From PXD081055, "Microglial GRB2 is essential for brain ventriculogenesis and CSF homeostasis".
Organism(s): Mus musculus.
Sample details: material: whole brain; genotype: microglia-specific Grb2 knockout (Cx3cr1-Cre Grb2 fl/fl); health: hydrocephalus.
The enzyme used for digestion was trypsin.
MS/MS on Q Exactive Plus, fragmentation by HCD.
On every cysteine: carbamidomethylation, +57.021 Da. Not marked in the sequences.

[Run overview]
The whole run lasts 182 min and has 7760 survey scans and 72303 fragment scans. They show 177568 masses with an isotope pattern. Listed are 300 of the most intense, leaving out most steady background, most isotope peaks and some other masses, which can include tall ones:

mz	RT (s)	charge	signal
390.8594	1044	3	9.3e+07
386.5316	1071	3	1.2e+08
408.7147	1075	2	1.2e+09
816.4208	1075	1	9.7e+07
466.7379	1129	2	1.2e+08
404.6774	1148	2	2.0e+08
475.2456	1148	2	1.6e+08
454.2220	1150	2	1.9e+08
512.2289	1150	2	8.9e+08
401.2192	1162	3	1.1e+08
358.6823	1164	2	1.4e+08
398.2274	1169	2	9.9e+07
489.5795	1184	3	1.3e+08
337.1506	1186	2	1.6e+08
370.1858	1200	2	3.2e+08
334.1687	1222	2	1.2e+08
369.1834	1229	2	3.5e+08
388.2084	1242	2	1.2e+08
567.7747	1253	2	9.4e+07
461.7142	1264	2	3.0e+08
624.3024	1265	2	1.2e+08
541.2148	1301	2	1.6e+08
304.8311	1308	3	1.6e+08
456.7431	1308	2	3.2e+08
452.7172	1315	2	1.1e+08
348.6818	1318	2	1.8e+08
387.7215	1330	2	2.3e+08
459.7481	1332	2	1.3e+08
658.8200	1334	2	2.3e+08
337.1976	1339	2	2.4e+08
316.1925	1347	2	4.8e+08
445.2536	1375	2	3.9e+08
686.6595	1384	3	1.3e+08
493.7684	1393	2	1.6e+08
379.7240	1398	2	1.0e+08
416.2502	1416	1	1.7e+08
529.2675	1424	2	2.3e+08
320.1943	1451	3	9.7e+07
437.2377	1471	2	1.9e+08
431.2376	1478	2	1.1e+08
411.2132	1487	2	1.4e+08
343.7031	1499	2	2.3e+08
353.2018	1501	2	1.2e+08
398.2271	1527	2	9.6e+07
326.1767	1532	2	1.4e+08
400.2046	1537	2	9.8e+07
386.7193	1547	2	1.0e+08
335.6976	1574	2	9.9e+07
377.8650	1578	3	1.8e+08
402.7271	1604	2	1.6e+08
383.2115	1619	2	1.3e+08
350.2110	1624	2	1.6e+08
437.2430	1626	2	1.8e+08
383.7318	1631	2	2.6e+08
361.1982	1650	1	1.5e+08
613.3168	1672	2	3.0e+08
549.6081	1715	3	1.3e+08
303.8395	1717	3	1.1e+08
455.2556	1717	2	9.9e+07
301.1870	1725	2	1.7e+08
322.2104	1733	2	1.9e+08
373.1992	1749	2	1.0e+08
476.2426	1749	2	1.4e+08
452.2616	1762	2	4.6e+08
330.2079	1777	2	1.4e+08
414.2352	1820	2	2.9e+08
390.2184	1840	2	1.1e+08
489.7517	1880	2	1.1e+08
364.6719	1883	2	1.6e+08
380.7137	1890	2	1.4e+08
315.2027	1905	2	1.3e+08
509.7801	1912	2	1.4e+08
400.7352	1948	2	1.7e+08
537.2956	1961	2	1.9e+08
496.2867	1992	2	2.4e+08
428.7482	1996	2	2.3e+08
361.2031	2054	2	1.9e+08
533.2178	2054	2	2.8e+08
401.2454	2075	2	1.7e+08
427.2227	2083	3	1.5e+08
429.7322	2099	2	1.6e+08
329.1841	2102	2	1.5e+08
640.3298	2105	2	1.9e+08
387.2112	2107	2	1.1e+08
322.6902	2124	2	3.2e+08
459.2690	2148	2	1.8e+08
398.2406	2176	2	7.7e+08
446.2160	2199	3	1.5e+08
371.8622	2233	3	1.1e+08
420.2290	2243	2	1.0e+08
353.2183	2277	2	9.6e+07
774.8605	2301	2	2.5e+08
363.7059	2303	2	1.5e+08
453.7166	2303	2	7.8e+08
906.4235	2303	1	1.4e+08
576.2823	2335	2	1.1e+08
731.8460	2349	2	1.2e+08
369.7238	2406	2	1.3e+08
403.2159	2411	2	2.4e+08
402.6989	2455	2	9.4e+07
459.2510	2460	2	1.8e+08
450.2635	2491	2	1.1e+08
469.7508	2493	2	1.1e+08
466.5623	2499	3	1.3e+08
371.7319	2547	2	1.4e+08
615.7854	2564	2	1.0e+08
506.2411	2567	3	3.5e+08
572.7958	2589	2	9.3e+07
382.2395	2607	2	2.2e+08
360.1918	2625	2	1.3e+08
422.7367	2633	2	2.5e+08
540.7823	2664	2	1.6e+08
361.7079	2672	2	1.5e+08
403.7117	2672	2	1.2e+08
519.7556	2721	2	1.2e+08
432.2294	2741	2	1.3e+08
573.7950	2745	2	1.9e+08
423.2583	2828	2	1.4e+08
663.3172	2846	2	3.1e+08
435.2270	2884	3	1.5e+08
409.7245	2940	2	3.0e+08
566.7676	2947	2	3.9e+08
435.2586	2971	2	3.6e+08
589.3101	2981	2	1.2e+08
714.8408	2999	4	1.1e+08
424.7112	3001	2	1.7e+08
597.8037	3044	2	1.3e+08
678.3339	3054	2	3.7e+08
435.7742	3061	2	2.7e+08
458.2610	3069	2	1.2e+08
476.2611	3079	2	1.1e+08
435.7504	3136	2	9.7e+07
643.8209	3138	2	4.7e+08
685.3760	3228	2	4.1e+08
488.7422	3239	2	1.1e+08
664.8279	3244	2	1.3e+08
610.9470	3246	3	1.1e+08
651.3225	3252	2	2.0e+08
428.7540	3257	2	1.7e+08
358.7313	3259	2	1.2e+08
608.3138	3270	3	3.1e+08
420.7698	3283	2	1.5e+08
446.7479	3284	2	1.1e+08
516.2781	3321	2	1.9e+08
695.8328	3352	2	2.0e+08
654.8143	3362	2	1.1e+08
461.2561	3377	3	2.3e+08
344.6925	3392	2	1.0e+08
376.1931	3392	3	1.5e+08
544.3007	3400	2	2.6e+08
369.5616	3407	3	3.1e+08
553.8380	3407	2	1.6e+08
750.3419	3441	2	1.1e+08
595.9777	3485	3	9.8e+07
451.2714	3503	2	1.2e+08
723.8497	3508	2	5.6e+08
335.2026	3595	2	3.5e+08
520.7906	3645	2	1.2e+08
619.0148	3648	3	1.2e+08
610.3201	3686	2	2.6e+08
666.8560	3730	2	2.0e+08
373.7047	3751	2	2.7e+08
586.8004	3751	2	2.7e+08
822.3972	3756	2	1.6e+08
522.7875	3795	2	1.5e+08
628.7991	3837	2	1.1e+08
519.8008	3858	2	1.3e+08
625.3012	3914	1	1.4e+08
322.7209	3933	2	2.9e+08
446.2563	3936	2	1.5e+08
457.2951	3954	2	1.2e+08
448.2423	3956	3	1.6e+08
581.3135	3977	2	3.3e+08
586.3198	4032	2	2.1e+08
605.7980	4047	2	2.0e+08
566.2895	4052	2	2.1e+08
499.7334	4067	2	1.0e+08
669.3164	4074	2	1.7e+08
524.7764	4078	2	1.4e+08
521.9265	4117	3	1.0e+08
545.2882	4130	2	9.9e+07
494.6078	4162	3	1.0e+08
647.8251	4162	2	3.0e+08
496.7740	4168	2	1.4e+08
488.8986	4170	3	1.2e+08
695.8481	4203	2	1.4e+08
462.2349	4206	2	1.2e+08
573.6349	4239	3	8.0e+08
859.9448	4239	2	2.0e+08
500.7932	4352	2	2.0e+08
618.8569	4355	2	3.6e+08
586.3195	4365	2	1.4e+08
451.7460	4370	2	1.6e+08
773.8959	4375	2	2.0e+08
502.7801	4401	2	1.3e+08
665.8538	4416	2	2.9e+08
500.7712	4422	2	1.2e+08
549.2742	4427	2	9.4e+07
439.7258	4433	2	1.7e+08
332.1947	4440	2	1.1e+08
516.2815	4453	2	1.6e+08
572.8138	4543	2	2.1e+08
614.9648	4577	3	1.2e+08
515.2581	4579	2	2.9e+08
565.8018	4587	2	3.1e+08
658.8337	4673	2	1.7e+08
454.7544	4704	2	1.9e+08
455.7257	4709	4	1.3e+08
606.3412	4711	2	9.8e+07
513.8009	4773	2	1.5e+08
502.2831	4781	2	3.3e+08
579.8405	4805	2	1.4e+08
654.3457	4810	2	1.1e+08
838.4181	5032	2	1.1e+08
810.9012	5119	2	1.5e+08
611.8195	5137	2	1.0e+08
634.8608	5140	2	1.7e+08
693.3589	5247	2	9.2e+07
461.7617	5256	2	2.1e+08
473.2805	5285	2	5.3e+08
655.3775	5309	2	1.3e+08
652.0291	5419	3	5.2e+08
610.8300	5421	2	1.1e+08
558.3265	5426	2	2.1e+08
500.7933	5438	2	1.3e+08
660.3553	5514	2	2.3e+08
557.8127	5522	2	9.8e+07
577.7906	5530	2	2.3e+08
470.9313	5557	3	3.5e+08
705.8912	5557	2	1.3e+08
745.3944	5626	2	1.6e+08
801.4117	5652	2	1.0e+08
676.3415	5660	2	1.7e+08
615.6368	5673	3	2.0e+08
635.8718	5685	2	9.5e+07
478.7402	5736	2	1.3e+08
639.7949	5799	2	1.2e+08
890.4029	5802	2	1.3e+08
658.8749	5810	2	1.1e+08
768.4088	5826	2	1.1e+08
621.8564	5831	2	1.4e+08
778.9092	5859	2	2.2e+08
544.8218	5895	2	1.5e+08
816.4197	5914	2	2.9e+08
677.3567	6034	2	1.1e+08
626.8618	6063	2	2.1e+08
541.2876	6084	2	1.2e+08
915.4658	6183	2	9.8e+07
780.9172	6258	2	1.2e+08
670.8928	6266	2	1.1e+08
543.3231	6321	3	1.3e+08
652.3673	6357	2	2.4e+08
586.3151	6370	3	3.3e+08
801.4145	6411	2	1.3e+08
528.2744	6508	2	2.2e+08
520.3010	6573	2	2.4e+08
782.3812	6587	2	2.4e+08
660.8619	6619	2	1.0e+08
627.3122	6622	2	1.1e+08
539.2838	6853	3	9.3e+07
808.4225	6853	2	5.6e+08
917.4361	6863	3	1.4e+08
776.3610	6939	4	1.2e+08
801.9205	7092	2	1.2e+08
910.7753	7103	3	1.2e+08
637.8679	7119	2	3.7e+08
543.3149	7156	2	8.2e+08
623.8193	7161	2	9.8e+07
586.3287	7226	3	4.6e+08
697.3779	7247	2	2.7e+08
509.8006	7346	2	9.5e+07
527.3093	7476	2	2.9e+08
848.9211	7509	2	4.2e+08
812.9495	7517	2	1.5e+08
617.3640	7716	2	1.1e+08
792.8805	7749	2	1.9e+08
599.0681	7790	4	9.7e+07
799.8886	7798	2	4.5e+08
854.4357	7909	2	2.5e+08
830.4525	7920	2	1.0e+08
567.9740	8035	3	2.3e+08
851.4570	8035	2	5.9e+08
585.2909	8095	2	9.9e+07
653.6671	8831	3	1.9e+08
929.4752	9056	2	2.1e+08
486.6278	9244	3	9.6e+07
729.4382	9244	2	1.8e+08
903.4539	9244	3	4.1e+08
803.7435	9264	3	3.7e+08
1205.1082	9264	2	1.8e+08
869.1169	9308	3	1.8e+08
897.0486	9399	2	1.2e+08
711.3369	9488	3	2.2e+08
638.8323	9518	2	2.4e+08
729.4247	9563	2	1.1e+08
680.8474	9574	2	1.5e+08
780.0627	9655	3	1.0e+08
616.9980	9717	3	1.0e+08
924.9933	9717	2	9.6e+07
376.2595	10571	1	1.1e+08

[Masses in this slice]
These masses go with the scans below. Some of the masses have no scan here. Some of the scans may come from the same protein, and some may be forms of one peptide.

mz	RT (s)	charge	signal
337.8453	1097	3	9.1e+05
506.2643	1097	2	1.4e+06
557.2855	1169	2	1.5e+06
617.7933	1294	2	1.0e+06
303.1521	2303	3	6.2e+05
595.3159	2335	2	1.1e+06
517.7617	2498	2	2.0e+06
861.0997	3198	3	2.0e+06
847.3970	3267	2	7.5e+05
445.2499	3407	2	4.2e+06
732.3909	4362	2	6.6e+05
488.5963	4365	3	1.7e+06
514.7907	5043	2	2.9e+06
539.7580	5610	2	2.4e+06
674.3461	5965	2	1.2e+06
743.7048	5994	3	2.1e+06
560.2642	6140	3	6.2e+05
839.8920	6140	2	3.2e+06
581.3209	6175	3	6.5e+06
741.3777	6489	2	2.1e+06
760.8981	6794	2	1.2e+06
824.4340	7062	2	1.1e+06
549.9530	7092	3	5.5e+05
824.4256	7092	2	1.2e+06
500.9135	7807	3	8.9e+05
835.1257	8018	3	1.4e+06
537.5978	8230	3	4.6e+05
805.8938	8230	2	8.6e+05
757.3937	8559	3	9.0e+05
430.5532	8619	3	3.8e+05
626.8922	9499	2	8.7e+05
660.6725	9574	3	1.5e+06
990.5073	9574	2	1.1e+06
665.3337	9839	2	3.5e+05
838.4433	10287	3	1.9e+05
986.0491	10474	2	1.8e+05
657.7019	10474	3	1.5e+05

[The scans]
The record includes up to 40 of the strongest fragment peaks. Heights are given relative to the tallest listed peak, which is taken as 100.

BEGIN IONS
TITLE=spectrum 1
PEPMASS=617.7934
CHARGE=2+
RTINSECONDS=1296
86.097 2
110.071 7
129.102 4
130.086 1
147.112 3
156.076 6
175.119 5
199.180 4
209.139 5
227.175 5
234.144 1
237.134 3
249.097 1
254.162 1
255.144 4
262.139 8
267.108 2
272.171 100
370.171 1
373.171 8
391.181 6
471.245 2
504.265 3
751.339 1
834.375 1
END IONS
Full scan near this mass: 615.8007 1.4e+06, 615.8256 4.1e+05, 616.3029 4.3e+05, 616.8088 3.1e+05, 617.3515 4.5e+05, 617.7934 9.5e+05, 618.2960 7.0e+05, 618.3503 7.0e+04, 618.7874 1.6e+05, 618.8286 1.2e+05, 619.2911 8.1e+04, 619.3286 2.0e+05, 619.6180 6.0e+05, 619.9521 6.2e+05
Call: HVEDGNVTVQH (medium, 75%)
Source protein: Rap1 GTPase-GDP dissociation stimulator 1 (Rap1gds1, E9Q912), if the peptide is right
Peaks accounted for: 110.071 [H immonium], 156.076 [y1], 209.139 [a2], 237.134 [b2], 267.108 [y2-NH3], 834.375 [b8-H2O], 751.339 [b7]

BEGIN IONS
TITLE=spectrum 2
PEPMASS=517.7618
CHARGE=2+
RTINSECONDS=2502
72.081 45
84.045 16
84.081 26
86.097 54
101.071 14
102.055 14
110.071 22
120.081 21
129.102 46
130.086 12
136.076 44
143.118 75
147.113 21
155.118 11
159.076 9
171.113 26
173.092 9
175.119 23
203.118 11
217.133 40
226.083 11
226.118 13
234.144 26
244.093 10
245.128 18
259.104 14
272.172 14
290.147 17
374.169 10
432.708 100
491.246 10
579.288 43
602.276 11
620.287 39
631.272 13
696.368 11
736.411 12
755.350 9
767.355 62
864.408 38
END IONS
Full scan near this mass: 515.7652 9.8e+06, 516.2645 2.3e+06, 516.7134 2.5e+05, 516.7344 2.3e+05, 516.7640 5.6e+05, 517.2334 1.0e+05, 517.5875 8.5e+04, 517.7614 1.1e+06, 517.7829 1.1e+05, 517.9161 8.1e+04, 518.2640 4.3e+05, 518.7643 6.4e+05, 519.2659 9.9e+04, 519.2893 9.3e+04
Call: AVPFEQESK (high, 99%)
Source protein: Metabotropic glutamate receptor 2 (Grm2, Q14BI2)
Peaks accounted for: 432.708 [y7 2+], 143.118 [a2], 767.355 [y6], 129.102 [y1-H2O], 72.081 [V immonium], 217.133 [int PF-CO], 620.287 [y5], 864.408 [y7], 171.113 [b2], 84.081 [K-NH3 immonium], 234.144 [y2], 147.113 [y1], 120.081 [F immonium], 245.128 [int PF], 84.045 [E-H2O immonium], 102.055 [E immonium], 101.071 [Q immonium], 631.272 [int PFEQE], 130.086 [y1-NH3], 602.276 [y5-H2O], 374.169 [int PFE], 491.246 [y4]

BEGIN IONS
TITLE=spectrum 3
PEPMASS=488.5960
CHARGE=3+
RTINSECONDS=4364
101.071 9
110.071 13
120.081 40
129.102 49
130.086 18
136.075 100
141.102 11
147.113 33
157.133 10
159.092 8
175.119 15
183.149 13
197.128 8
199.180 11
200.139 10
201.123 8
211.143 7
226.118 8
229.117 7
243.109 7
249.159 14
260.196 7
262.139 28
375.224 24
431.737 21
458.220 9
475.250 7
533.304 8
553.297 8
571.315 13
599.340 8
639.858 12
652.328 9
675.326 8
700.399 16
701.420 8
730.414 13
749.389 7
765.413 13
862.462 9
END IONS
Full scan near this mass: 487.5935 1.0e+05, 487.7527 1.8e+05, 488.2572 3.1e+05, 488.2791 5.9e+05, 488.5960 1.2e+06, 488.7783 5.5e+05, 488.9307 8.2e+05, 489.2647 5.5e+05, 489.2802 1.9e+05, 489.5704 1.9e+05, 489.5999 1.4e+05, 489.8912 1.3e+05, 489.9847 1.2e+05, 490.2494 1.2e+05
Call: AKEEIYNQLLDK (high, 99%)
Source protein: Microtubule-actin cross-linking factor 1, isoforms 1/2/3/4 (Macf1, Q9QXZ0)
Peaks accounted for: 136.075 [Y immonium], 129.102 [y1-H2O], 147.113 [y1], 262.139 [y2], 375.224 [y3], 130.086 [y1-NH3], 730.414 [y6], 571.315 [b5], 200.139 [b2], 458.220 [b4], 101.071 [Q immonium], 599.340 [y5-NH3], 201.123 [int LD-CO], 553.297 [b5-H2O], 243.109 [int NQ], 229.117 [int LD]

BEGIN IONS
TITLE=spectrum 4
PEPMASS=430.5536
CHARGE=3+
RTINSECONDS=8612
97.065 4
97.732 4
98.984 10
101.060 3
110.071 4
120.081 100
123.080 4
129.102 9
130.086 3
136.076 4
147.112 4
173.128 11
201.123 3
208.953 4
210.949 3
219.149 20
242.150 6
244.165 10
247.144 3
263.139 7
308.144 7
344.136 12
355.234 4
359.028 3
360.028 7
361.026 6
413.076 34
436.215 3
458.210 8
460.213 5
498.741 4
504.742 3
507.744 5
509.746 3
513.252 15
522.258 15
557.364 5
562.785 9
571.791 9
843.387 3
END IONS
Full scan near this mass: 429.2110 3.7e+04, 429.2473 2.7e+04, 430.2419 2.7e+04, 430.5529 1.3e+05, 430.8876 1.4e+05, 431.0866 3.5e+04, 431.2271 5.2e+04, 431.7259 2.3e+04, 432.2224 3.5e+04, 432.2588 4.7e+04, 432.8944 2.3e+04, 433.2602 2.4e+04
Call: FVSISDLFVPK with a calcium ion in place of two protons (+37.947 Da); the site is not settled (fairly high, 90%)
Source protein: Rab GDP dissociation inhibitor beta (Gdi2, Q61598)
Peaks accounted for: 120.081 [F immonium], 219.149 [a2], 522.258 [y9 2+], 513.252 [y9-H2O 2+], 173.128 [int SI-CO], 244.165 [y2], 562.785 [y10-H2O 2+], 129.102 [y1-H2O], 571.791 [y10 2+], 147.112 [y1], 843.387 [y7], 130.086 [y1-NH3], 247.144 [b2], 201.123 [int SI]

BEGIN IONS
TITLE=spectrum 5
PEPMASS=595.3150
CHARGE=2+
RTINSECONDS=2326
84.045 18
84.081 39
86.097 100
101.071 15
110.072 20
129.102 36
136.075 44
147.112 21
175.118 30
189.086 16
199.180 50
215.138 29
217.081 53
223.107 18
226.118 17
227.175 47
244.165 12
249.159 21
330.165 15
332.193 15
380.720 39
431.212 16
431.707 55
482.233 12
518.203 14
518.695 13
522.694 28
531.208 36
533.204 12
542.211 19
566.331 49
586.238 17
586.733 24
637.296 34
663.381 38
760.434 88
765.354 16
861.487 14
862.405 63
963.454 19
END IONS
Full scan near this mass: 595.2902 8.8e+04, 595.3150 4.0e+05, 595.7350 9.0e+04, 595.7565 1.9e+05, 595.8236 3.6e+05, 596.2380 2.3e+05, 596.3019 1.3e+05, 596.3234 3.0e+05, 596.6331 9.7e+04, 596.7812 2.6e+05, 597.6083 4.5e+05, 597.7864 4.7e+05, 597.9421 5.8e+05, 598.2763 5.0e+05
Call: LLTPQASCTAK (high, 99%)
Source protein: Rap1 GTPase-GDP dissociation stimulator 1 (Rap1gds1, E9Q912)
Peaks accounted for: 86.097 [L/I immonium], 862.405 [y8], 431.707 [y8 2+], 199.180 [a2], 227.175 [b2], 84.081 [K-NH3 immonium], 129.102 [y1-H2O], 637.296 [y6], 147.112 [y1], 963.454 [y9], 84.045 [Q-NH3 immonium], 765.354 [y7], 101.071 [Q immonium], 482.233 [y9 2+]

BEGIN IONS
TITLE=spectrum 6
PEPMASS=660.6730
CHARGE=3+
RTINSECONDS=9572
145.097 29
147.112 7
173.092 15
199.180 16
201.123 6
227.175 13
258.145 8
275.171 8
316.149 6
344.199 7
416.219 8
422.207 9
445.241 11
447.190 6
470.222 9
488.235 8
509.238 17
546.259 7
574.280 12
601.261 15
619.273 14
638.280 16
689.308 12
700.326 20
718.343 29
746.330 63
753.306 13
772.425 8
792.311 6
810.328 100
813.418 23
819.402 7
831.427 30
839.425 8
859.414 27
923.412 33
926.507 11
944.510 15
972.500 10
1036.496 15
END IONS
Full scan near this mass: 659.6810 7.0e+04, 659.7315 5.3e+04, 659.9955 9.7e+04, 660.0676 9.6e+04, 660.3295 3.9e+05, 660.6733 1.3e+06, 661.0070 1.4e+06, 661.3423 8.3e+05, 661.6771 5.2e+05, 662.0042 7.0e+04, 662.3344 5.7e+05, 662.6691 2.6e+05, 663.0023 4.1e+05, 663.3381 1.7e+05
Call: TASDLMVLLLLGDESM(ox)QK (high, 99%)
Source protein: Rap1 GTPase-GDP dissociation stimulator 1 (Rap1gds1, E9Q912)
Peaks accounted for: 810.328 [y7], 746.330 [y7-CH4SO], 923.412 [y8], 831.427 [b8], 718.343 [b7], 145.097 [a2], 859.414 [y8-CH4SO], 813.418 [b8-H2O], 700.326 [b7-H2O], 509.238 [y4], 638.280 [y5], 199.180 [int LL-CO], 601.261 [b6-H2O], 173.092 [b2], 1036.496 [y9], 944.510 [b9], 619.273 [b6], 753.306 [y6], 227.175 [int LL], 574.280 [y5-CH4SO], 689.308 [y6-CH4SO], 926.507 [b9-H2O], 445.241 [y4-CH4SO], 972.500 [y9-CH4SO], 470.222 [b5-H2O], 422.207 [y3], 258.145 [y2-NH3], 275.171 [y2], 488.235 [b5], 147.112 [y1], 344.199 [int LMV], 792.311 [y7-H2O], 316.149 [int SDL], 447.190 [int SDLM]

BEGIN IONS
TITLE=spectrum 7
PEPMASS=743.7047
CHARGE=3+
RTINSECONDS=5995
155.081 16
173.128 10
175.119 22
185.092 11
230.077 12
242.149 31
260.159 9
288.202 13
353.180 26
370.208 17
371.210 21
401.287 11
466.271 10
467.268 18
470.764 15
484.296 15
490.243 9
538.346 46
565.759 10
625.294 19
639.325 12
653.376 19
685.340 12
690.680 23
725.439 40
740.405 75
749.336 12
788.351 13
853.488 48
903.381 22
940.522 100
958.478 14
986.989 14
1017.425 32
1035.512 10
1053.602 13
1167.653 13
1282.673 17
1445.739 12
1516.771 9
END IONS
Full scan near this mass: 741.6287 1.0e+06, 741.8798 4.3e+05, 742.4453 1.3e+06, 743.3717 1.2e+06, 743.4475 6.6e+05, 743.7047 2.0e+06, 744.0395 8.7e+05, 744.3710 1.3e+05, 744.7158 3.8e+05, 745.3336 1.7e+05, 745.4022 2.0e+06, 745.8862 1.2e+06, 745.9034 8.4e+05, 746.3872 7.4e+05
Call: no confident match

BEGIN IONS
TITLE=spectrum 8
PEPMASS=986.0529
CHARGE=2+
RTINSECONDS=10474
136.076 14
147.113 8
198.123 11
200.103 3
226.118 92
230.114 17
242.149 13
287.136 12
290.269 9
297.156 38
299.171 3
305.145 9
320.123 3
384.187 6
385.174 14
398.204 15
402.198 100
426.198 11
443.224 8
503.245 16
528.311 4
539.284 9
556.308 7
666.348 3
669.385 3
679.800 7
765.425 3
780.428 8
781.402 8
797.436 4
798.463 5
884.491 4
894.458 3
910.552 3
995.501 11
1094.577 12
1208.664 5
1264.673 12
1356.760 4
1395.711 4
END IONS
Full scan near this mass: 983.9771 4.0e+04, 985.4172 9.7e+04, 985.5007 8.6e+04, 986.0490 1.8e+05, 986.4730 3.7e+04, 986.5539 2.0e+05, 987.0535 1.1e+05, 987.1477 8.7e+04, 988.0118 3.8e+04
Call: IQGSGILQLFANLLTPQAS (high, 99%)
Source protein: Rap1 GTPase-GDP dissociation stimulator 1 (Rap1gds1, E9Q912)
Peaks accounted for: 402.198 [y4], 226.118 [int PQ], 297.156 [int PQA], 503.245 [y5], 398.204 [int TPQA], 385.174 [y4-NH3], 242.149 [b2], 287.136 [y3-H2O], 198.123 [int PQ-CO], 426.198 [b5-NH3], 539.284 [b6-NH3], 305.145 [y3], 780.428 [b8-NH3], 443.224 [b5], 556.308 [b6], 384.187 [y4-H2O], 528.311 [a6], 200.103 [int QA], 299.171 [b3], 669.385 [b7]

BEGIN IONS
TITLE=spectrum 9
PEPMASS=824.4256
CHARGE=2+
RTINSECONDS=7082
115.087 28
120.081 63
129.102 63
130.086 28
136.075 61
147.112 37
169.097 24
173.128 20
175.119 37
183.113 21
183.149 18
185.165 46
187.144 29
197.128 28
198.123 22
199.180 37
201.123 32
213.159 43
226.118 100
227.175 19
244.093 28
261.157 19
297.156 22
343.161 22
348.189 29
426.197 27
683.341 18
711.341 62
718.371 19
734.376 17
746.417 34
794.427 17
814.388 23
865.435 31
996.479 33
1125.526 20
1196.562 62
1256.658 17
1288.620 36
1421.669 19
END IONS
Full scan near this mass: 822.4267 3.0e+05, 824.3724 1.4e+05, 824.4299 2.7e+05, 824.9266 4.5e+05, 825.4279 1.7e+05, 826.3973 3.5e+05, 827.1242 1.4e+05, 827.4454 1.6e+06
Call: LLPQAEMFEQLSNK (high, 99%)
Source protein: Microtubule-actin cross-linking factor 1, isoforms 1/2/3/4 (Macf1, Q9QXZ0)
Peaks accounted for: 129.102 [y1-H2O], 120.081 [F immonium], 1196.562 [y10], 711.341 [y12 2+], 147.112 [y1], 199.180 [a2], 996.479 [y8], 865.435 [y7], 348.189 [y3], 130.086 [y1-NH3], 426.197 [int PQAE], 297.156 [int PQA], 1125.526 [y9], 1421.669 [y12], 261.157 [y2], 718.371 [y6], 227.175 [b2]

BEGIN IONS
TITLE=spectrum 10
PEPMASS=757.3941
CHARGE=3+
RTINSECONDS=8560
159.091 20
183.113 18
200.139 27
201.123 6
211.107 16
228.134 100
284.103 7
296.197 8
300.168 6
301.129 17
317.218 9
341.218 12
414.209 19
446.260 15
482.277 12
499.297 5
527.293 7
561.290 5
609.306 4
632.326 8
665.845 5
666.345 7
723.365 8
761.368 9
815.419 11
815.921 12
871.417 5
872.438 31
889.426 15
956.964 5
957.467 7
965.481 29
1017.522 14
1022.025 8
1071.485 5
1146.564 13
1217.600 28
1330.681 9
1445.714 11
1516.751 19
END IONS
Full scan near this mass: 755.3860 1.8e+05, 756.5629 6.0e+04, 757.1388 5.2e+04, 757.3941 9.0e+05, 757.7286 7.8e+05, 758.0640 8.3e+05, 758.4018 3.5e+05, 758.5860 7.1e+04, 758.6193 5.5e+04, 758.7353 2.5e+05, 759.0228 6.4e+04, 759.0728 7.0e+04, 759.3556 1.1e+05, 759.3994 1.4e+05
Call: LNIWNIADIAEKQEADEGLK (high, 99%)
Source protein: WD repeat-containing protein 7 (Wdr7, Q920I9)
Peaks accounted for: 228.134 [b2], 872.438 [y16 2+], 965.481 [y17 2+], 1217.600 [y11], 200.139 [a2], 159.091 [W immonium], 1516.751 [y14], 301.129 [int WN], 211.107 [b2-NH3], 889.426 [y8], 446.260 [y4], 1017.522 [y9], 1146.564 [y10], 341.218 [b3], 815.921 [y15 2+ iso1], 1445.714 [y13], 815.419 [y15 2+], 761.368 [y7], 317.218 [y3], 1330.681 [y12], 632.326 [y6], 1022.025 [y18 2+], 723.365 [y13 2+], 666.345 [y12 2+ iso1], 527.293 [b4], 957.467 [y17-NH3 2+ iso1], 300.168 [int IW], 956.964 [y17-NH3 2+], 665.845 [y12 2+], 561.290 [y5], 871.417 [y8-H2O], 609.306 [y11 2+]

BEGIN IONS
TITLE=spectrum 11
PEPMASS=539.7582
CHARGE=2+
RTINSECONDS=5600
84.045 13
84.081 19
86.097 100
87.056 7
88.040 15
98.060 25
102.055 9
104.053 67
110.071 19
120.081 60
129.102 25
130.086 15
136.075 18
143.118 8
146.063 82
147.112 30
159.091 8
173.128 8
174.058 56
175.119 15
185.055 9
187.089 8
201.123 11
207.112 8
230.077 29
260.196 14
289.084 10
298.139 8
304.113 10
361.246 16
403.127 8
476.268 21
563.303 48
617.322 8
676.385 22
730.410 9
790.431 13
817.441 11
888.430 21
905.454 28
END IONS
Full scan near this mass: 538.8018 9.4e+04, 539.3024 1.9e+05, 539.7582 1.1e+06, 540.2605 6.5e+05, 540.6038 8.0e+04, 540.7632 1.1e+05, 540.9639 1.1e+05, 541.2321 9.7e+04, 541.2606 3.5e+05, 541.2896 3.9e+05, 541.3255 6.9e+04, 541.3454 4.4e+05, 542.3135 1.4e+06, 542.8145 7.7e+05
Call: (ac)-MDNLSDTLK (high, 99%)
Source protein: Rap1 GTPase-GDP dissociation stimulator 1 (Rap1gds1, E9Q912)
Peaks accounted for: 86.097 [L/I immonium], 146.063 [a1], 104.053 [M immonium], 174.058 [b1], 563.303 [y5], 147.112 [y1], 230.077 [int DN], 905.454 [y8], 129.102 [y1-H2O], 676.385 [y6], 888.430 [y8-NH3], 476.268 [y4], 84.081 [K-NH3 immonium], 361.246 [y3], 88.040 [D immonium], 130.086 [y1-NH3], 260.196 [y2], 790.431 [y7], 201.123 [int LS], 289.084 [b2], 304.113 [int SDT], 403.127 [b3], 173.128 [int LS-CO], 87.056 [N immonium]

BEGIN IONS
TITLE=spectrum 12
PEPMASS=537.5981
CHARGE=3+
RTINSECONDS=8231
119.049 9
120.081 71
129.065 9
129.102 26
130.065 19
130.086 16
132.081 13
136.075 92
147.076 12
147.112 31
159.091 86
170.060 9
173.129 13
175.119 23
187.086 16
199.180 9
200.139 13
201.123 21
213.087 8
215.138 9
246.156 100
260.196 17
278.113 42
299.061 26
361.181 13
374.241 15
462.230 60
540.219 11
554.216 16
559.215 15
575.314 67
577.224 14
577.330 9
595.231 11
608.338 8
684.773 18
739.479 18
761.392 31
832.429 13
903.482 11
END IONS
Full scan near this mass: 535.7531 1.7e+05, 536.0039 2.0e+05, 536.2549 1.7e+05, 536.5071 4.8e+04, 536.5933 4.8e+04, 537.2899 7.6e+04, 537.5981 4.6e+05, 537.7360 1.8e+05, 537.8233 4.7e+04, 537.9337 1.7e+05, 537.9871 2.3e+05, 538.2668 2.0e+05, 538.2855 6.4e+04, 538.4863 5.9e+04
Call: ETYNSLAAWLTDAR (high, 99%)
Source protein: Ras-related protein Rab-4B (Rab4b, Q91ZR1)
Peaks accounted for: 246.156 [y2], 136.075 [Y immonium], 159.091 [W immonium], 575.314 [y5], 462.230 [y4], 278.113 [int YN], 761.392 [y6], 175.119 [y1], 201.123 [int SL], 577.224 [b5-H2O], 361.181 [y3], 832.429 [y7], 173.129 [int SL-CO], 595.231 [b5], 215.138 [int LT], 213.087 [b2-H2O]

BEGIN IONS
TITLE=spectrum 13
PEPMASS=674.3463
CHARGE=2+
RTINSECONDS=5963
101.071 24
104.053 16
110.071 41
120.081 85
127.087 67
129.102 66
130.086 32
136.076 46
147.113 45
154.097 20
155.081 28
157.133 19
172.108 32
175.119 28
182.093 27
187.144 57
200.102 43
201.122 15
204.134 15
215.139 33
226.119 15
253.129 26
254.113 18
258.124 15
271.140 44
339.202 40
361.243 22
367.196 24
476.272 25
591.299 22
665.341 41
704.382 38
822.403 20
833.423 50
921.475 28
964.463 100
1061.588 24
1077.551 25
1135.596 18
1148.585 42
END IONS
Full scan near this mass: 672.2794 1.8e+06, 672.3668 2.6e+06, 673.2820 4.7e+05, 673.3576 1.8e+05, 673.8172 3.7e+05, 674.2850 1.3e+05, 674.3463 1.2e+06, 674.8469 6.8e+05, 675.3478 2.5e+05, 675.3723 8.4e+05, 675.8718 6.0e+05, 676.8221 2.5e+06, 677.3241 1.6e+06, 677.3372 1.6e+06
Call: QAAIMELDDTLK (high, 99%)
Source protein: Serine/threonine-protein phosphatase 2A catalytic subunit alpha isoform (Ppp2ca, P63330) (or a close relative)
Peaks accounted for: 964.463 [y8], 129.102 [y1-H2O], 187.144 [int TL-CO], 833.423 [y7], 147.113 [y1], 271.140 [b3], 200.102 [b2], 1148.585 [y10], 665.341 [parent-H2O 2+], 704.382 [y6], 215.139 [int TL], 130.086 [y1-NH3], 172.108 [a2], 182.093 [b2-H2O], 253.129 [b3-H2O], 476.272 [y4], 1077.551 [y9], 367.196 [b4-NH3], 101.071 [a1], 361.243 [y3], 591.299 [y5], 254.113 [b3-NH3], 104.053 [M immonium]

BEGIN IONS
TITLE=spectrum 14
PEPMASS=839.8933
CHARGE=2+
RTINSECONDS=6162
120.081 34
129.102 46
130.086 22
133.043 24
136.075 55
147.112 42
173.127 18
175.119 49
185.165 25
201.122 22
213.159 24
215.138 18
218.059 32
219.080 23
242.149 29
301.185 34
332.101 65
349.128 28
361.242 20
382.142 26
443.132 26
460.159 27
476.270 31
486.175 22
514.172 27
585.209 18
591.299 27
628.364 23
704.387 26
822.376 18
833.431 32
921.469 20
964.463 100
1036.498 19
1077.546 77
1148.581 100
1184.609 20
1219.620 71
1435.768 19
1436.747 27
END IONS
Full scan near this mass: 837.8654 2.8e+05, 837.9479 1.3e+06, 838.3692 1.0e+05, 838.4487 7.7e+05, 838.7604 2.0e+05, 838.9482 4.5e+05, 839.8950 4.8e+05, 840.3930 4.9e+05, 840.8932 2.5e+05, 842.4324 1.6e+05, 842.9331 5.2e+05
Against scan 13, this peptide measures about 331.09 Da heavier. The peaks in common include scan 13's y1, y3, y4, y5, y6, y8, y9 and y10.
Call: CGNQAAIMELDDTLK (high, 99%)
Source protein: Serine/threonine-protein phosphatase 2A catalytic subunit alpha isoform (Ppp2ca, P63330) (or a close relative)
Peaks accounted for: 964.463 [y8], 1148.581 [y10], 1077.546 [y9], 1219.620 [y11], 332.101 [b3], 129.102 [y1-H2O], 147.112 [y1], 218.059 [b2], 476.270 [y4], 514.172 [b5-NH3], 460.159 [b4], 591.299 [y5], 704.387 [y6], 443.132 [b4-NH3], 133.043 [a1], 130.086 [y1-NH3], 361.242 [y3], 585.209 [b6-NH3], 215.138 [int TL]

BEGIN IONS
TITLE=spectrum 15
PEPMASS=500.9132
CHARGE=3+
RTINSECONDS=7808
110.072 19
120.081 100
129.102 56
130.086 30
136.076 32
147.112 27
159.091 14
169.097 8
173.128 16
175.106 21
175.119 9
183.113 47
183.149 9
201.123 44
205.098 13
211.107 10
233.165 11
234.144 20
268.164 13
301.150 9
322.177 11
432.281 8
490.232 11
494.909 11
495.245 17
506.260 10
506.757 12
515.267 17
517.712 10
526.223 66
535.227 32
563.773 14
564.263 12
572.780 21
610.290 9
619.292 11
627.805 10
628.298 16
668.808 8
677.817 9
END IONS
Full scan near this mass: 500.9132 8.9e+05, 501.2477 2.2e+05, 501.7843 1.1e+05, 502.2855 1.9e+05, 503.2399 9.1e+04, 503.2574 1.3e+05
Call: EVQDLAFLDVVSK + a calcium ion in place of two protons (+37.947 Da) (site open) (low, 40%)
Source protein: Rap1 GTPase-GDP dissociation stimulator 1 (Rap1gds1, E9Q912), if the peptide is right
Peaks accounted for: 120.081 [F immonium], 129.102 [y1-H2O], 201.123 [a2], 130.086 [y1-NH3], 147.112 [y1], 572.780 [y10 2+], 234.144 [y2], 495.245 [parent-H2O 3+ iso1], 515.267 [y9 2+], 628.298 [y11-NH3 2+], 563.773 [y10-H2O 2+], 506.757 [y9-NH3 2+], 564.263 [y10-NH3 2+], 494.909 [parent-H2O 3+], 627.805 [y11-H2O 2+], 506.260 [y9-H2O 2+], 211.107 [b2-H2O], 432.281 [y4]

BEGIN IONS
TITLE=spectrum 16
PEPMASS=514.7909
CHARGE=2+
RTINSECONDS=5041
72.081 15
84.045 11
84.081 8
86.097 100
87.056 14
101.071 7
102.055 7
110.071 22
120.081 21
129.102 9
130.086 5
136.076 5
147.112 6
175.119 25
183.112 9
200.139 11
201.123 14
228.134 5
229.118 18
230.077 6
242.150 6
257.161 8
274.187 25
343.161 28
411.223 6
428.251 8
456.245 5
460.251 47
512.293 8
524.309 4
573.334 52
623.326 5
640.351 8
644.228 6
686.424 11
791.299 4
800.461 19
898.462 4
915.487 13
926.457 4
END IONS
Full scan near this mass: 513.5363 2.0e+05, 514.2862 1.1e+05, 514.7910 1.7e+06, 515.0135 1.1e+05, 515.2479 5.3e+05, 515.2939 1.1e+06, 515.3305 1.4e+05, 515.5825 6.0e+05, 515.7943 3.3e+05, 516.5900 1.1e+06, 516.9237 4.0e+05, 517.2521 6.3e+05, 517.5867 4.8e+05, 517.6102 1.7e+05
Call: LDNLLGEVR (high, 99%)
Source protein: Microtubule-actin cross-linking factor 1, isoforms 1/2/3/4 (Macf1, Q9QXZ0)
Peaks accounted for: 86.097 [L/I immonium], 573.334 [y5], 460.251 [y4], 343.161 [b3], 175.119 [y1], 274.187 [y2], 800.461 [y7], 229.118 [b2], 72.081 [V immonium], 87.056 [N immonium], 201.123 [a2], 915.487 [y8], 84.045 [E-H2O immonium], 686.424 [y6], 200.139 [int NL-CO], 257.161 [y2-NH3], 428.251 [a4], 102.055 [E immonium], 230.077 [int DN], 228.134 [int NL], 456.245 [b4], 898.462 [y8-NH3]
Likely interfering peptide: DEHFDFIQSHIR, 3+, precursor 515.25. Ions: 512.293 [y4], 640.351 [y5], 644.228 [b5], 791.299 [b6]

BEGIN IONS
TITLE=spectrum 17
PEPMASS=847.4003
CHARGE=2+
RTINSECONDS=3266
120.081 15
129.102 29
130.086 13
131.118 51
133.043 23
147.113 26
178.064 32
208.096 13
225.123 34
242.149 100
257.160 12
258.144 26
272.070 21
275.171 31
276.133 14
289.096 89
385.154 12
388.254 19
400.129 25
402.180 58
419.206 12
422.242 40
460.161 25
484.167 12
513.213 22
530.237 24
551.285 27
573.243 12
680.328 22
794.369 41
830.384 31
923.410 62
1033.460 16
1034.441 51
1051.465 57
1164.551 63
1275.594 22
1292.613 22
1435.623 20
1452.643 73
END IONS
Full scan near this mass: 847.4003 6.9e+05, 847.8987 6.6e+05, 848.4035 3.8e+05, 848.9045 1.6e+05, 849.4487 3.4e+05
Call: LQCQLQENEEFQK (high, 99%)
Source protein: Microtubule-actin cross-linking factor 1, isoforms 1/2/3/4 (Macf1, Q9QXZ0)
Peaks accounted for: 242.149 [b2], 289.096 [int QC], 1452.643 [y11], 1164.551 [y9], 923.410 [y7], 402.180 [b3], 1051.465 [y8], 1034.441 [y8-NH3], 794.369 [y6], 422.242 [y3], 225.123 [b2-NH3], 275.171 [y2], 129.102 [y1-H2O], 551.285 [y4], 258.144 [y2-NH3], 147.113 [y1], 530.237 [b4], 133.043 [C(cam) immonium], 513.213 [b4-NH3], 1275.594 [y10-NH3], 680.328 [y5], 1292.613 [y10], 1435.623 [y11-NH3], 1033.460 [y8-H2O], 120.081 [F immonium], 276.133 [int FQ], 130.086 [y1-NH3], 385.154 [b3-NH3], 257.160 [y2-H2O]

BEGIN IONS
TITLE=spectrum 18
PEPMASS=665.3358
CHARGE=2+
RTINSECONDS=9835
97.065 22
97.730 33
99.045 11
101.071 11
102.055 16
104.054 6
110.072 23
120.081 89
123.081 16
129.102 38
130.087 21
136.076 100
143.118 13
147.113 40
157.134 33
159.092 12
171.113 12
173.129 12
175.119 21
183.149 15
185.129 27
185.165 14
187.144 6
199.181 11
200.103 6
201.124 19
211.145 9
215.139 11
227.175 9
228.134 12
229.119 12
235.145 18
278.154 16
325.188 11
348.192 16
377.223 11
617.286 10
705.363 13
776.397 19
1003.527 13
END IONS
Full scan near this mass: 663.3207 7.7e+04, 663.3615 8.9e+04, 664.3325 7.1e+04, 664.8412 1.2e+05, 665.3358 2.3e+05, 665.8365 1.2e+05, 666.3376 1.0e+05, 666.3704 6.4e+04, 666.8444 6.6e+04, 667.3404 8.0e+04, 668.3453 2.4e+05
Call: none found

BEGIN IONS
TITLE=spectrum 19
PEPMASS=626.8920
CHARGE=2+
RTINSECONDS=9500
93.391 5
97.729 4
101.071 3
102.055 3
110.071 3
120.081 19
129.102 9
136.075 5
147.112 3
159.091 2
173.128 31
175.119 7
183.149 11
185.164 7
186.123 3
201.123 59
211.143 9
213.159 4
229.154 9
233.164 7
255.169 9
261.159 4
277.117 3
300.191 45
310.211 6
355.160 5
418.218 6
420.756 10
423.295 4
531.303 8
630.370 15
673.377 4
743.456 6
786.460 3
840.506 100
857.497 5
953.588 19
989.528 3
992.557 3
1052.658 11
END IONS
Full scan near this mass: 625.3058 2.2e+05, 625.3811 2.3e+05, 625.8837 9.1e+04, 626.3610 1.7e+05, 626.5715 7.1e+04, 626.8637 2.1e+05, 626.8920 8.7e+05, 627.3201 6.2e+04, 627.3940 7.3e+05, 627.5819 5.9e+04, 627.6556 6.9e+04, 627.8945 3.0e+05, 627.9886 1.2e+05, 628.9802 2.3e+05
Call: SLVLPIVLWGR (high, 99%)
Source protein: WD repeat-containing protein 7 (Wdr7, Q920I9)
Peaks accounted for: 840.506 [y7], 201.123 [b2], 300.191 [b3], 173.128 [a2], 953.588 [y8], 630.370 [y5], 183.149 [int LP-CO], 1052.658 [y9], 420.756 [y7 2+], 211.143 [int LP], 531.303 [y4], 175.119 [y1], 185.164 [int LV-CO], 310.211 [int VLP], 743.456 [y6], 418.218 [y3], 423.295 [int LVLP], 213.159 [int LV], 159.091 [W immonium]

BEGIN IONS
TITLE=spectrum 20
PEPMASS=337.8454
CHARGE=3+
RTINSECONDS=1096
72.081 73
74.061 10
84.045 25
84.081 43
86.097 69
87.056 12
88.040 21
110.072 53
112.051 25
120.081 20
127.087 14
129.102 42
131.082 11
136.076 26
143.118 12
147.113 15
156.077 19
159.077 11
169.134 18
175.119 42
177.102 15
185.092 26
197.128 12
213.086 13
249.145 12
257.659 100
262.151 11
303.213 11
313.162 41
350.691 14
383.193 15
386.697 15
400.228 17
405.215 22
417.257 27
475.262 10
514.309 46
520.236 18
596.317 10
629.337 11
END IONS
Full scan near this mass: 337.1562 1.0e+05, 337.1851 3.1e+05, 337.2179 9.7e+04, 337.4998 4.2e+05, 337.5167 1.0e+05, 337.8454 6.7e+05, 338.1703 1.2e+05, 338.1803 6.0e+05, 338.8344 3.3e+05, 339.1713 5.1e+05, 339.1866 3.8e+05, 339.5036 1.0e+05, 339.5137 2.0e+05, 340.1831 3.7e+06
Call: DPVADPNKR (high, 99%)
Source protein: Nicotinamide phosphoribosyltransferase (Nampt, Q99KQ4)
Peaks accounted for: 257.659 [y4 2+], 72.081 [V immonium], 514.309 [y4], 84.081 [K-NH3 immonium], 175.119 [y1], 417.257 [y3], 185.092 [a2], 88.040 [a1], 169.134 [int PV-CO], 400.228 [y7 2+], 383.193 [b4], 350.691 [y6 2+], 213.086 [b2], 197.128 [int PV], 87.056 [N immonium], 249.145 [y4-NH3 2+], 629.337 [y5], 303.213 [y2]

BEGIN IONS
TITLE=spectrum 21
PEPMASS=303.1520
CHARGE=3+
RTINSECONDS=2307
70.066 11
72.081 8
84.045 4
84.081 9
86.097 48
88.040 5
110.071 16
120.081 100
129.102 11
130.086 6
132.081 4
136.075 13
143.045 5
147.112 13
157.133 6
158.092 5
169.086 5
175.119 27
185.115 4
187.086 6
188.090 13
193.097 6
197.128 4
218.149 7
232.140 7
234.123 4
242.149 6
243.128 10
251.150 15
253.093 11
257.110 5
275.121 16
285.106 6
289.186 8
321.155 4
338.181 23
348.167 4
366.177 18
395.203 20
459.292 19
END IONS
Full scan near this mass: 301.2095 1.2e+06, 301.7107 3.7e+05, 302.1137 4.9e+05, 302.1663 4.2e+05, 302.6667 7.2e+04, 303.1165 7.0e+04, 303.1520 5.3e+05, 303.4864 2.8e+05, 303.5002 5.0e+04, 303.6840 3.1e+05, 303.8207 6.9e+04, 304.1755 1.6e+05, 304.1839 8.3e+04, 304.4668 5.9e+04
Call: LHDFGYR (high, 99%)
Source protein: Nicotinamide phosphoribosyltransferase (Nampt, Q99KQ4)
Peaks accounted for: 120.081 [F immonium], 86.097 [L/I immonium], 175.119 [y1], 338.181 [y2], 395.203 [y3], 366.177 [b3], 110.071 [H immonium], 251.150 [b2], 136.075 [Y immonium], 253.093 [int HD], 88.040 [D immonium], 158.092 [y1-NH3], 348.167 [b3-H2O], 321.155 [y2-NH3]

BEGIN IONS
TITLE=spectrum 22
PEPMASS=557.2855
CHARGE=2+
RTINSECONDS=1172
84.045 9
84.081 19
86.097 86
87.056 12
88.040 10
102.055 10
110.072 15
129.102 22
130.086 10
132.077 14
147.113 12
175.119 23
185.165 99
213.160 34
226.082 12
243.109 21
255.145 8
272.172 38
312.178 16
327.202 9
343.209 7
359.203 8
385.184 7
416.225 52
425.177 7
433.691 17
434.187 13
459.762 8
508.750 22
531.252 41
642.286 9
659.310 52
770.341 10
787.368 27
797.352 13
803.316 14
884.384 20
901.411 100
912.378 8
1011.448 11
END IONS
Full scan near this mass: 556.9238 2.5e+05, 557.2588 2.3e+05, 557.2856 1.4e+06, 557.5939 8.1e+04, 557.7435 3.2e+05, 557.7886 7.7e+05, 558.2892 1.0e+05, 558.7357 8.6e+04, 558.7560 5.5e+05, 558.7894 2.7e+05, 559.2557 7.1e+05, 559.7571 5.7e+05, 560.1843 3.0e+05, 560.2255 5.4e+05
Call: LVNQQDGSPR (high, 99%)
Source protein: Contactin-associated protein-like 4 (Cntnap4, Q99P47)
Peaks accounted for: 901.411 [y8], 185.165 [a2], 86.097 [L/I immonium], 659.310 [y6], 416.225 [y4], 531.252 [y5], 272.172 [y2], 213.160 [b2], 787.368 [y7], 175.119 [y1], 243.109 [int NQ], 884.384 [y8-NH3], 87.056 [N immonium], 770.341 [y7-NH3], 88.040 [D immonium], 642.286 [y6-NH3], 84.045 [Q-NH3 immonium], 327.202 [b3], 359.203 [y3], 255.145 [y2-NH3], 385.184 [y7-H2O 2+]

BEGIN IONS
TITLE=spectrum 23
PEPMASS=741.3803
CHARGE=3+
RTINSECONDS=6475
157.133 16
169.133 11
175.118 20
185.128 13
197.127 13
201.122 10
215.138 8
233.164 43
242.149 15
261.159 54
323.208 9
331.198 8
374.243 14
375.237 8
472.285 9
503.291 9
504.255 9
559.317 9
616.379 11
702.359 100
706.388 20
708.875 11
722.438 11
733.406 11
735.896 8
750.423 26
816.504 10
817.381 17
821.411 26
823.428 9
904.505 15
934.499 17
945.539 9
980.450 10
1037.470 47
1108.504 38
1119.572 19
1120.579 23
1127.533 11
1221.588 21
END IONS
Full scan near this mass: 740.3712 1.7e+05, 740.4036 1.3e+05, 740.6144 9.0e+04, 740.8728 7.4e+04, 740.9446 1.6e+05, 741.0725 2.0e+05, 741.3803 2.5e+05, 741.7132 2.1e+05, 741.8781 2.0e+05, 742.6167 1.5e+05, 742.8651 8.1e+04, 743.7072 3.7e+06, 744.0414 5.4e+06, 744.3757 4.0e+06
Call: AIAQSQSVQESM(ox)ESLLQSIR isolated at M+1 (fairly high, 85%)
Source protein: Microtubule-actin cross-linking factor 1, isoforms 1/2/3/4 (Macf1, Q9QXZ0)
Peaks accounted for: 175.118 [y1], 157.133 [a2], 185.128 [b2], 616.379 [y5], 816.504 [y7], 503.291 [y4], 945.539 [y8], 375.237 [y3]

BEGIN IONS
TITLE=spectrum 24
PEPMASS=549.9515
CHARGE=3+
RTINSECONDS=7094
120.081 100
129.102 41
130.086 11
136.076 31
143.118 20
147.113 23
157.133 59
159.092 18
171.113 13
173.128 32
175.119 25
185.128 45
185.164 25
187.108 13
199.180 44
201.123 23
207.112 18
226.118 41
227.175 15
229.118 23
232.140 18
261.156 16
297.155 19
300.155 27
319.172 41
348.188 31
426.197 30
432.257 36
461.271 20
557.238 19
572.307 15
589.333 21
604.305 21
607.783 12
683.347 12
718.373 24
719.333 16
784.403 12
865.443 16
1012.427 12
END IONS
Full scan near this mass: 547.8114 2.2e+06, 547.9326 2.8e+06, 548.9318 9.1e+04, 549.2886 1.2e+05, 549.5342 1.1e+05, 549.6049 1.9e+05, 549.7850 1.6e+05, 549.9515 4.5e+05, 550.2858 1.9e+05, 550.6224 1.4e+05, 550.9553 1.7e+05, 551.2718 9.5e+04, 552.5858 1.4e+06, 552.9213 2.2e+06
The same neutral mass as scan 9, in a different charge state and at about the same time. The peaks in common include scan 9's b2, y1, y2, y3, y6 and y7.
Call: LLPQAEMFEQLSNK (high, 99%)
Source protein: Microtubule-actin cross-linking factor 1, isoforms 1/2/3/4 (Macf1, Q9QXZ0)
Peaks accounted for: 120.081 [F immonium], 199.180 [a2], 129.102 [y1-H2O], 348.188 [y3], 426.197 [int PQAE], 718.373 [y6], 147.113 [y1], 589.333 [y5], 461.271 [y4], 297.155 [int PQA], 557.238 [int PQAEM], 865.443 [y7], 261.156 [y2], 572.307 [y5-NH3], 227.175 [b2], 130.086 [y1-NH3]

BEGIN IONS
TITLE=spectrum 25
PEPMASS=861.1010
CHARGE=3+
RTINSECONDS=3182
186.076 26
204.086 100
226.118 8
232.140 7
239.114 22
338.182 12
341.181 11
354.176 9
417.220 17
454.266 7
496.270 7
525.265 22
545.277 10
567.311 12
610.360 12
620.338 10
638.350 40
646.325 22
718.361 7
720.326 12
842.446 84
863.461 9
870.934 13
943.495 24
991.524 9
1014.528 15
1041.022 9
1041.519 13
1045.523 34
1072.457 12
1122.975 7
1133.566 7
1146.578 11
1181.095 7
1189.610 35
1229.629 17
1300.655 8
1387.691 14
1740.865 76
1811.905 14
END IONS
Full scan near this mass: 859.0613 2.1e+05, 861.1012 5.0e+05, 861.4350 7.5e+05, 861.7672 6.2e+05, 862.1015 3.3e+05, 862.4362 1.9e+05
Call: AEPLNKTTHSSSTSWFRKPM(ox)TR isolated at M+3 (low, 60%)
Source protein: Microtubule-actin cross-linking factor 1, isoforms 1/2/3/4 (Macf1, Q9QXZ0), if the peptide is right
Peaks accounted for: 1189.610 [y20 2+], 525.265 [b5], 1181.095 [y20-NH3 2+]

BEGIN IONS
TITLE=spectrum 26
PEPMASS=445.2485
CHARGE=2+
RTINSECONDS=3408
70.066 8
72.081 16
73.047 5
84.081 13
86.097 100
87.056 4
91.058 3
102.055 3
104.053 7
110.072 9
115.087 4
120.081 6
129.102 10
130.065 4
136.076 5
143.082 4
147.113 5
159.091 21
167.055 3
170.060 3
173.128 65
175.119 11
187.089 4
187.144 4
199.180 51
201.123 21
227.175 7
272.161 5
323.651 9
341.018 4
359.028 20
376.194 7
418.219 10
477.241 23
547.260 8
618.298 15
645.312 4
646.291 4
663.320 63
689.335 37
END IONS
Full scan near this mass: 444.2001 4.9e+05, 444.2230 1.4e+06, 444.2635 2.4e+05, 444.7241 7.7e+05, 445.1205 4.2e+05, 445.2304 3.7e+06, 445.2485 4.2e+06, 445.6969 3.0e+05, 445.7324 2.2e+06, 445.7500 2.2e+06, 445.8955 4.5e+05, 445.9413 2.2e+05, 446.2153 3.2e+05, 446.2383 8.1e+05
Call: LIWTSNR (high, 98%)
Source protein: WD repeat-containing protein 7 (Wdr7, Q920I9)
Peaks accounted for: 86.097 [L/I immonium], 663.320 [y5], 199.180 [a2], 477.241 [y4], 159.091 [W immonium], 175.119 [y1], 323.651 [y5-NH3 2+], 227.175 [b2], 376.194 [y3], 87.056 [N immonium], 645.312 [y5-H2O], 646.291 [y5-NH3]
Likely interfering peptide: SLAAEWGR, 2+, precursor 445.23. Ions: 201.123 [b2], 272.161 [b3], 418.219 [y3], 547.260 [y4], 618.298 [y5], 689.335 [y6]

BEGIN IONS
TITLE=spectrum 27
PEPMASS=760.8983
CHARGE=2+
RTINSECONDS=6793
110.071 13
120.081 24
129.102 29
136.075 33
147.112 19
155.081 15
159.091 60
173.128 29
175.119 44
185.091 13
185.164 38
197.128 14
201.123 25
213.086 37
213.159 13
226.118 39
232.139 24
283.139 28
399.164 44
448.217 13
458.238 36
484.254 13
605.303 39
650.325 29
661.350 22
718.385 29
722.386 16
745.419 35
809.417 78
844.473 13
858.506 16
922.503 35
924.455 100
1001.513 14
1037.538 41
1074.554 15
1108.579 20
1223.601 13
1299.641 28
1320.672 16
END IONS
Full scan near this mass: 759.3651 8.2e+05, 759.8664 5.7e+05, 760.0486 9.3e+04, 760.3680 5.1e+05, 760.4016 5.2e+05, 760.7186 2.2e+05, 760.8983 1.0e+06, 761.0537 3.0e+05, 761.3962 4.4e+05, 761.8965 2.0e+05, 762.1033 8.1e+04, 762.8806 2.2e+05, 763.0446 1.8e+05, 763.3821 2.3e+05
Call: ISPDWISSM(ox)SIIR (fairly high, 90%)
Source protein: WD repeat-containing protein 7 (Wdr7, Q920I9)
Peaks accounted for: 809.417 [y7], 159.091 [W immonium], 399.164 [int PDW], 175.119 [y1], 922.503 [y8], 745.419 [y7-CH4SO], 173.128 [a2], 201.123 [b2], 1108.579 [y9], 722.386 [y6], 858.506 [y8-CH4SO], 1223.601 [y10]

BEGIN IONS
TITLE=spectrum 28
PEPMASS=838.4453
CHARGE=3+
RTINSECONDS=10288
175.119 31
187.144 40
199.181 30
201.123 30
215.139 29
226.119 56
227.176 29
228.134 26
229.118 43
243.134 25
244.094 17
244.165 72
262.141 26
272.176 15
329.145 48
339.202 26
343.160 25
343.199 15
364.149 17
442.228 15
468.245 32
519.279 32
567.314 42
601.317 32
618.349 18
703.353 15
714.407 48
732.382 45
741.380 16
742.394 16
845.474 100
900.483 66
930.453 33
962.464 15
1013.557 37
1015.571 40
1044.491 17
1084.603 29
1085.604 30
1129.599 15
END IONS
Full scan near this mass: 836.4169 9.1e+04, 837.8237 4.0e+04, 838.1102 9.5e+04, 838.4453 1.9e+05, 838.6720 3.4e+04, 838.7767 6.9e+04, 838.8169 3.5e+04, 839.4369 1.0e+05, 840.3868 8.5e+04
Call: VNDLLWNADSSVLAIWLEDLPK isolated at M+2 (fairly high, 90%)
Source protein: Elongator complex protein 1 (Elp1, Q7TT37)
Peaks accounted for: 244.165 [y2], 900.483 [y7], 714.407 [y6], 329.145 [b3], 1013.557 [y8], 601.317 [y5], 1085.604 [y9 iso1], 1084.603 [y9], 343.160 [int NDL], 442.228 [b4]

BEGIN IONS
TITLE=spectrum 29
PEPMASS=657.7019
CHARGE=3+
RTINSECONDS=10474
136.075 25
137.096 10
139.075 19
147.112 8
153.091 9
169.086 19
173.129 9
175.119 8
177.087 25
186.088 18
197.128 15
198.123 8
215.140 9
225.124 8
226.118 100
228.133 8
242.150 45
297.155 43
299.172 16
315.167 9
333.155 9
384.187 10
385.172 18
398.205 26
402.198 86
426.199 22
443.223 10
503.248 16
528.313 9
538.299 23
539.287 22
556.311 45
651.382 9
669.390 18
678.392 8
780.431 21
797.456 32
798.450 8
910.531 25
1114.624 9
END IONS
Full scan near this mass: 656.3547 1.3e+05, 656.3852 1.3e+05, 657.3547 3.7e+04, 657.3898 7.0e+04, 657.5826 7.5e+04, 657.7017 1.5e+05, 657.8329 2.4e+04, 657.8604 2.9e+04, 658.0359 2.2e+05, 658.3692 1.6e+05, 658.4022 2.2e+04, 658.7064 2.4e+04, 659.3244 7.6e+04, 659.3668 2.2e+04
The same neutral mass as scan 8, in a different charge state and at about the same time. Shared peaks include that scan's b2, b3, b5, b6, b7, y4 and y5.
Call: IQGSGILQLFANLLTPQAS (high, 99%)
Source protein: Rap1 GTPase-GDP dissociation stimulator 1 (Rap1gds1, E9Q912)
Peaks accounted for: 226.118 [int PQ], 402.198 [y4], 556.311 [b6], 242.150 [b2], 297.155 [int PQA], 797.456 [b8], 398.205 [int TPQA], 910.531 [b9], 177.087 [y2], 538.299 [b6-H2O], 539.287 [b6-NH3], 426.199 [b5-NH3], 780.431 [b8-NH3], 186.088 [int QG], 669.390 [b7], 385.172 [y4-NH3], 503.248 [y5], 299.172 [b3], 197.128 [int LT-H2O], 443.223 [b5], 384.187 [y4-H2O], 333.155 [int FAN], 528.313 [a6], 215.140 [int LT], 315.167 [int GSGI], 651.382 [b7-H2O], 198.123 [int PQ-CO], 228.133 [int NL], 225.124 [b2-NH3]

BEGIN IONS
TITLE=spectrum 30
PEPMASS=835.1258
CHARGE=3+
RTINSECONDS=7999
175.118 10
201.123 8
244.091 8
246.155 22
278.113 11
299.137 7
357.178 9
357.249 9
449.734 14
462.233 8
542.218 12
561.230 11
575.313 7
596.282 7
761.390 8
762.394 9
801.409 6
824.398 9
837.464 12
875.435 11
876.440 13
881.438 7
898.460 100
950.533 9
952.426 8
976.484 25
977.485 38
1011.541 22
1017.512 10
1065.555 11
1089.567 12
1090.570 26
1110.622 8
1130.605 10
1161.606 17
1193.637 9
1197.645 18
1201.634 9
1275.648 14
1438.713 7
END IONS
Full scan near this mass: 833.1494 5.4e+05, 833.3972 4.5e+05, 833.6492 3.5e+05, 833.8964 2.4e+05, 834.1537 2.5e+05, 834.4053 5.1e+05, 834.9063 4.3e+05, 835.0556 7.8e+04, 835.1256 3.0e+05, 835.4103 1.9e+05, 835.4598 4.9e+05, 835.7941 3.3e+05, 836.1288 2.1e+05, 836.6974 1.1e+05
Call: LKPCPAGIIDQLSVIPNSNEPLK (fairly high, 90%)
Source protein: WD repeat-containing protein 7 (Wdr7, Q920I9)
Peaks accounted for: 898.460 [y8], 1011.541 [y9], 1197.645 [y11], 449.734 [y8 2+], 542.218 [int PNSNE], 837.464 [b8], 1065.555 [b20-NH3 2+], 357.178 [int IDQ], 1193.637 [b11], 357.249 [y3], 1110.622 [y10], 596.282 [int PCPAGI], 881.438 [y8-NH3], 299.137 [int PNS], 801.409 [y7]

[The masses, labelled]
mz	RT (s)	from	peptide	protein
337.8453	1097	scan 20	DPVADPNKR	Nampt
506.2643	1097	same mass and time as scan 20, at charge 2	DPVADPNKR	Nampt
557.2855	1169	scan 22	LVNQQDGSPR	Cntnap4
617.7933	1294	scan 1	HVEDGNVTVQH (uncertain)	Rap1gds1, if the peptide is right
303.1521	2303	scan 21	LHDFGYR	Nampt
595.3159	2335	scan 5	LLTPQASCTAK	Rap1gds1
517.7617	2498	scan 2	AVPFEQESK	Grm2
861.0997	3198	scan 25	AEPLNKTTHSSSTSWFRKPM(ox)TR isolated at M+3 (uncertain)	Macf1, if the peptide is right
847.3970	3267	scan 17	LQCQLQENEEFQK	Macf1
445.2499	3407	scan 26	LIWTSNR	Wdr7
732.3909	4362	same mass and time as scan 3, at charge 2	AKEEIYNQLLDK	Macf1
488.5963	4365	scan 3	AKEEIYNQLLDK	Macf1
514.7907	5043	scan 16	LDNLLGEVR	Macf1
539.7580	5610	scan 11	(ac)-MDNLSDTLK	Rap1gds1
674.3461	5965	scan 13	QAAIMELDDTLK	Ppp2ca (or a close relative)
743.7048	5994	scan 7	unknown	-
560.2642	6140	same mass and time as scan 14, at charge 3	CGNQAAIMELDDTLK	Ppp2ca (or a close relative)
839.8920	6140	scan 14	CGNQAAIMELDDTLK	Ppp2ca (or a close relative)
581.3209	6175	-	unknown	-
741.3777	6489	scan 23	AIAQSQSVQESM(ox)ESLLQSIR isolated at M+1	Macf1
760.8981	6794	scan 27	ISPDWISSM(ox)SIIR	Wdr7
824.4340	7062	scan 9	LLPQAEMFEQLSNK	Macf1
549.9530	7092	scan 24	LLPQAEMFEQLSNK	Macf1
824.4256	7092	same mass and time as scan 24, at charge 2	LLPQAEMFEQLSNK	Macf1
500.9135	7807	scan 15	EVQDLAFLDVVSK + a calcium ion in place of two protons (+37.947 Da) (site open) (only a guess)	Rap1gds1, if the peptide is right
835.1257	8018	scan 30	LKPCPAGIIDQLSVIPNSNEPLK	Wdr7
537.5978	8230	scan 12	ETYNSLAAWLTDAR	Rab4b
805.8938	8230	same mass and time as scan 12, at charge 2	ETYNSLAAWLTDAR	Rab4b
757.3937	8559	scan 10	LNIWNIADIAEKQEADEGLK	Wdr7
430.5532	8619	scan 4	FVSISDLFVPK + a calcium ion in place of two protons (+37.947 Da) (site open)	Gdi2
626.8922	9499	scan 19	SLVLPIVLWGR	Wdr7
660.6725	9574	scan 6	TASDLMVLLLLGDESM(ox)QK	Rap1gds1
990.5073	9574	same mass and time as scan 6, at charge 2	TASDLMVLLLLGDESM(ox)QK	Rap1gds1
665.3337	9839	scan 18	unknown	-
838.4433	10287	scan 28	VNDLLWNADSSVLAIWLEDLPK isolated at M+2	Elp1
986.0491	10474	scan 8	IQGSGILQLFANLLTPQAS	Rap1gds1
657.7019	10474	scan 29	IQGSGILQLFANLLTPQAS	Rap1gds1

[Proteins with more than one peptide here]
- Scans 3, 9, 16, 17, 23 and 24: 5 peptides of Microtubule-actin cross-linking factor 1, isoforms 1/2/3/4 (Macf1, Q9QXZ0). These scans cover residues 4072-4091, 4181-4194, 4793-4805, 6340-6351 and 6587-6595 of its 7354 residues. Scan 25 may belong here too.
- Scans 5, 6, 8, 11 and 29: 4 peptides of Rap1 GTPase-GDP dissociation stimulator 1 (Rap1gds1, E9Q912). These scans cover residues 1-9, 45-67 and 291-308 of its 607 residues. Scans 1 and 15 may belong here too.
- Scans 10, 19, 26, 27 and 30: 5 peptides of WD repeat-containing protein 7 (Wdr7, Q920I9). These scans cover residues 5-15, 156-168, 353-372, 386-408 and 1467-1473 of its 1489 residues.
- Scans 13 and 14: 2 peptides of Serine/threonine-protein phosphatase 2A catalytic subunit alpha isoform (Ppp2ca, P63330). These scans cover residues 269-283 of its 309 residues. Each could also come from a close relative.
- Scans 20 and 21: 2 peptides of Nicotinamide phosphoribosyltransferase (Nampt, Q99KQ4). These scans cover residues 190-196 and 416-424 of its 491 residues.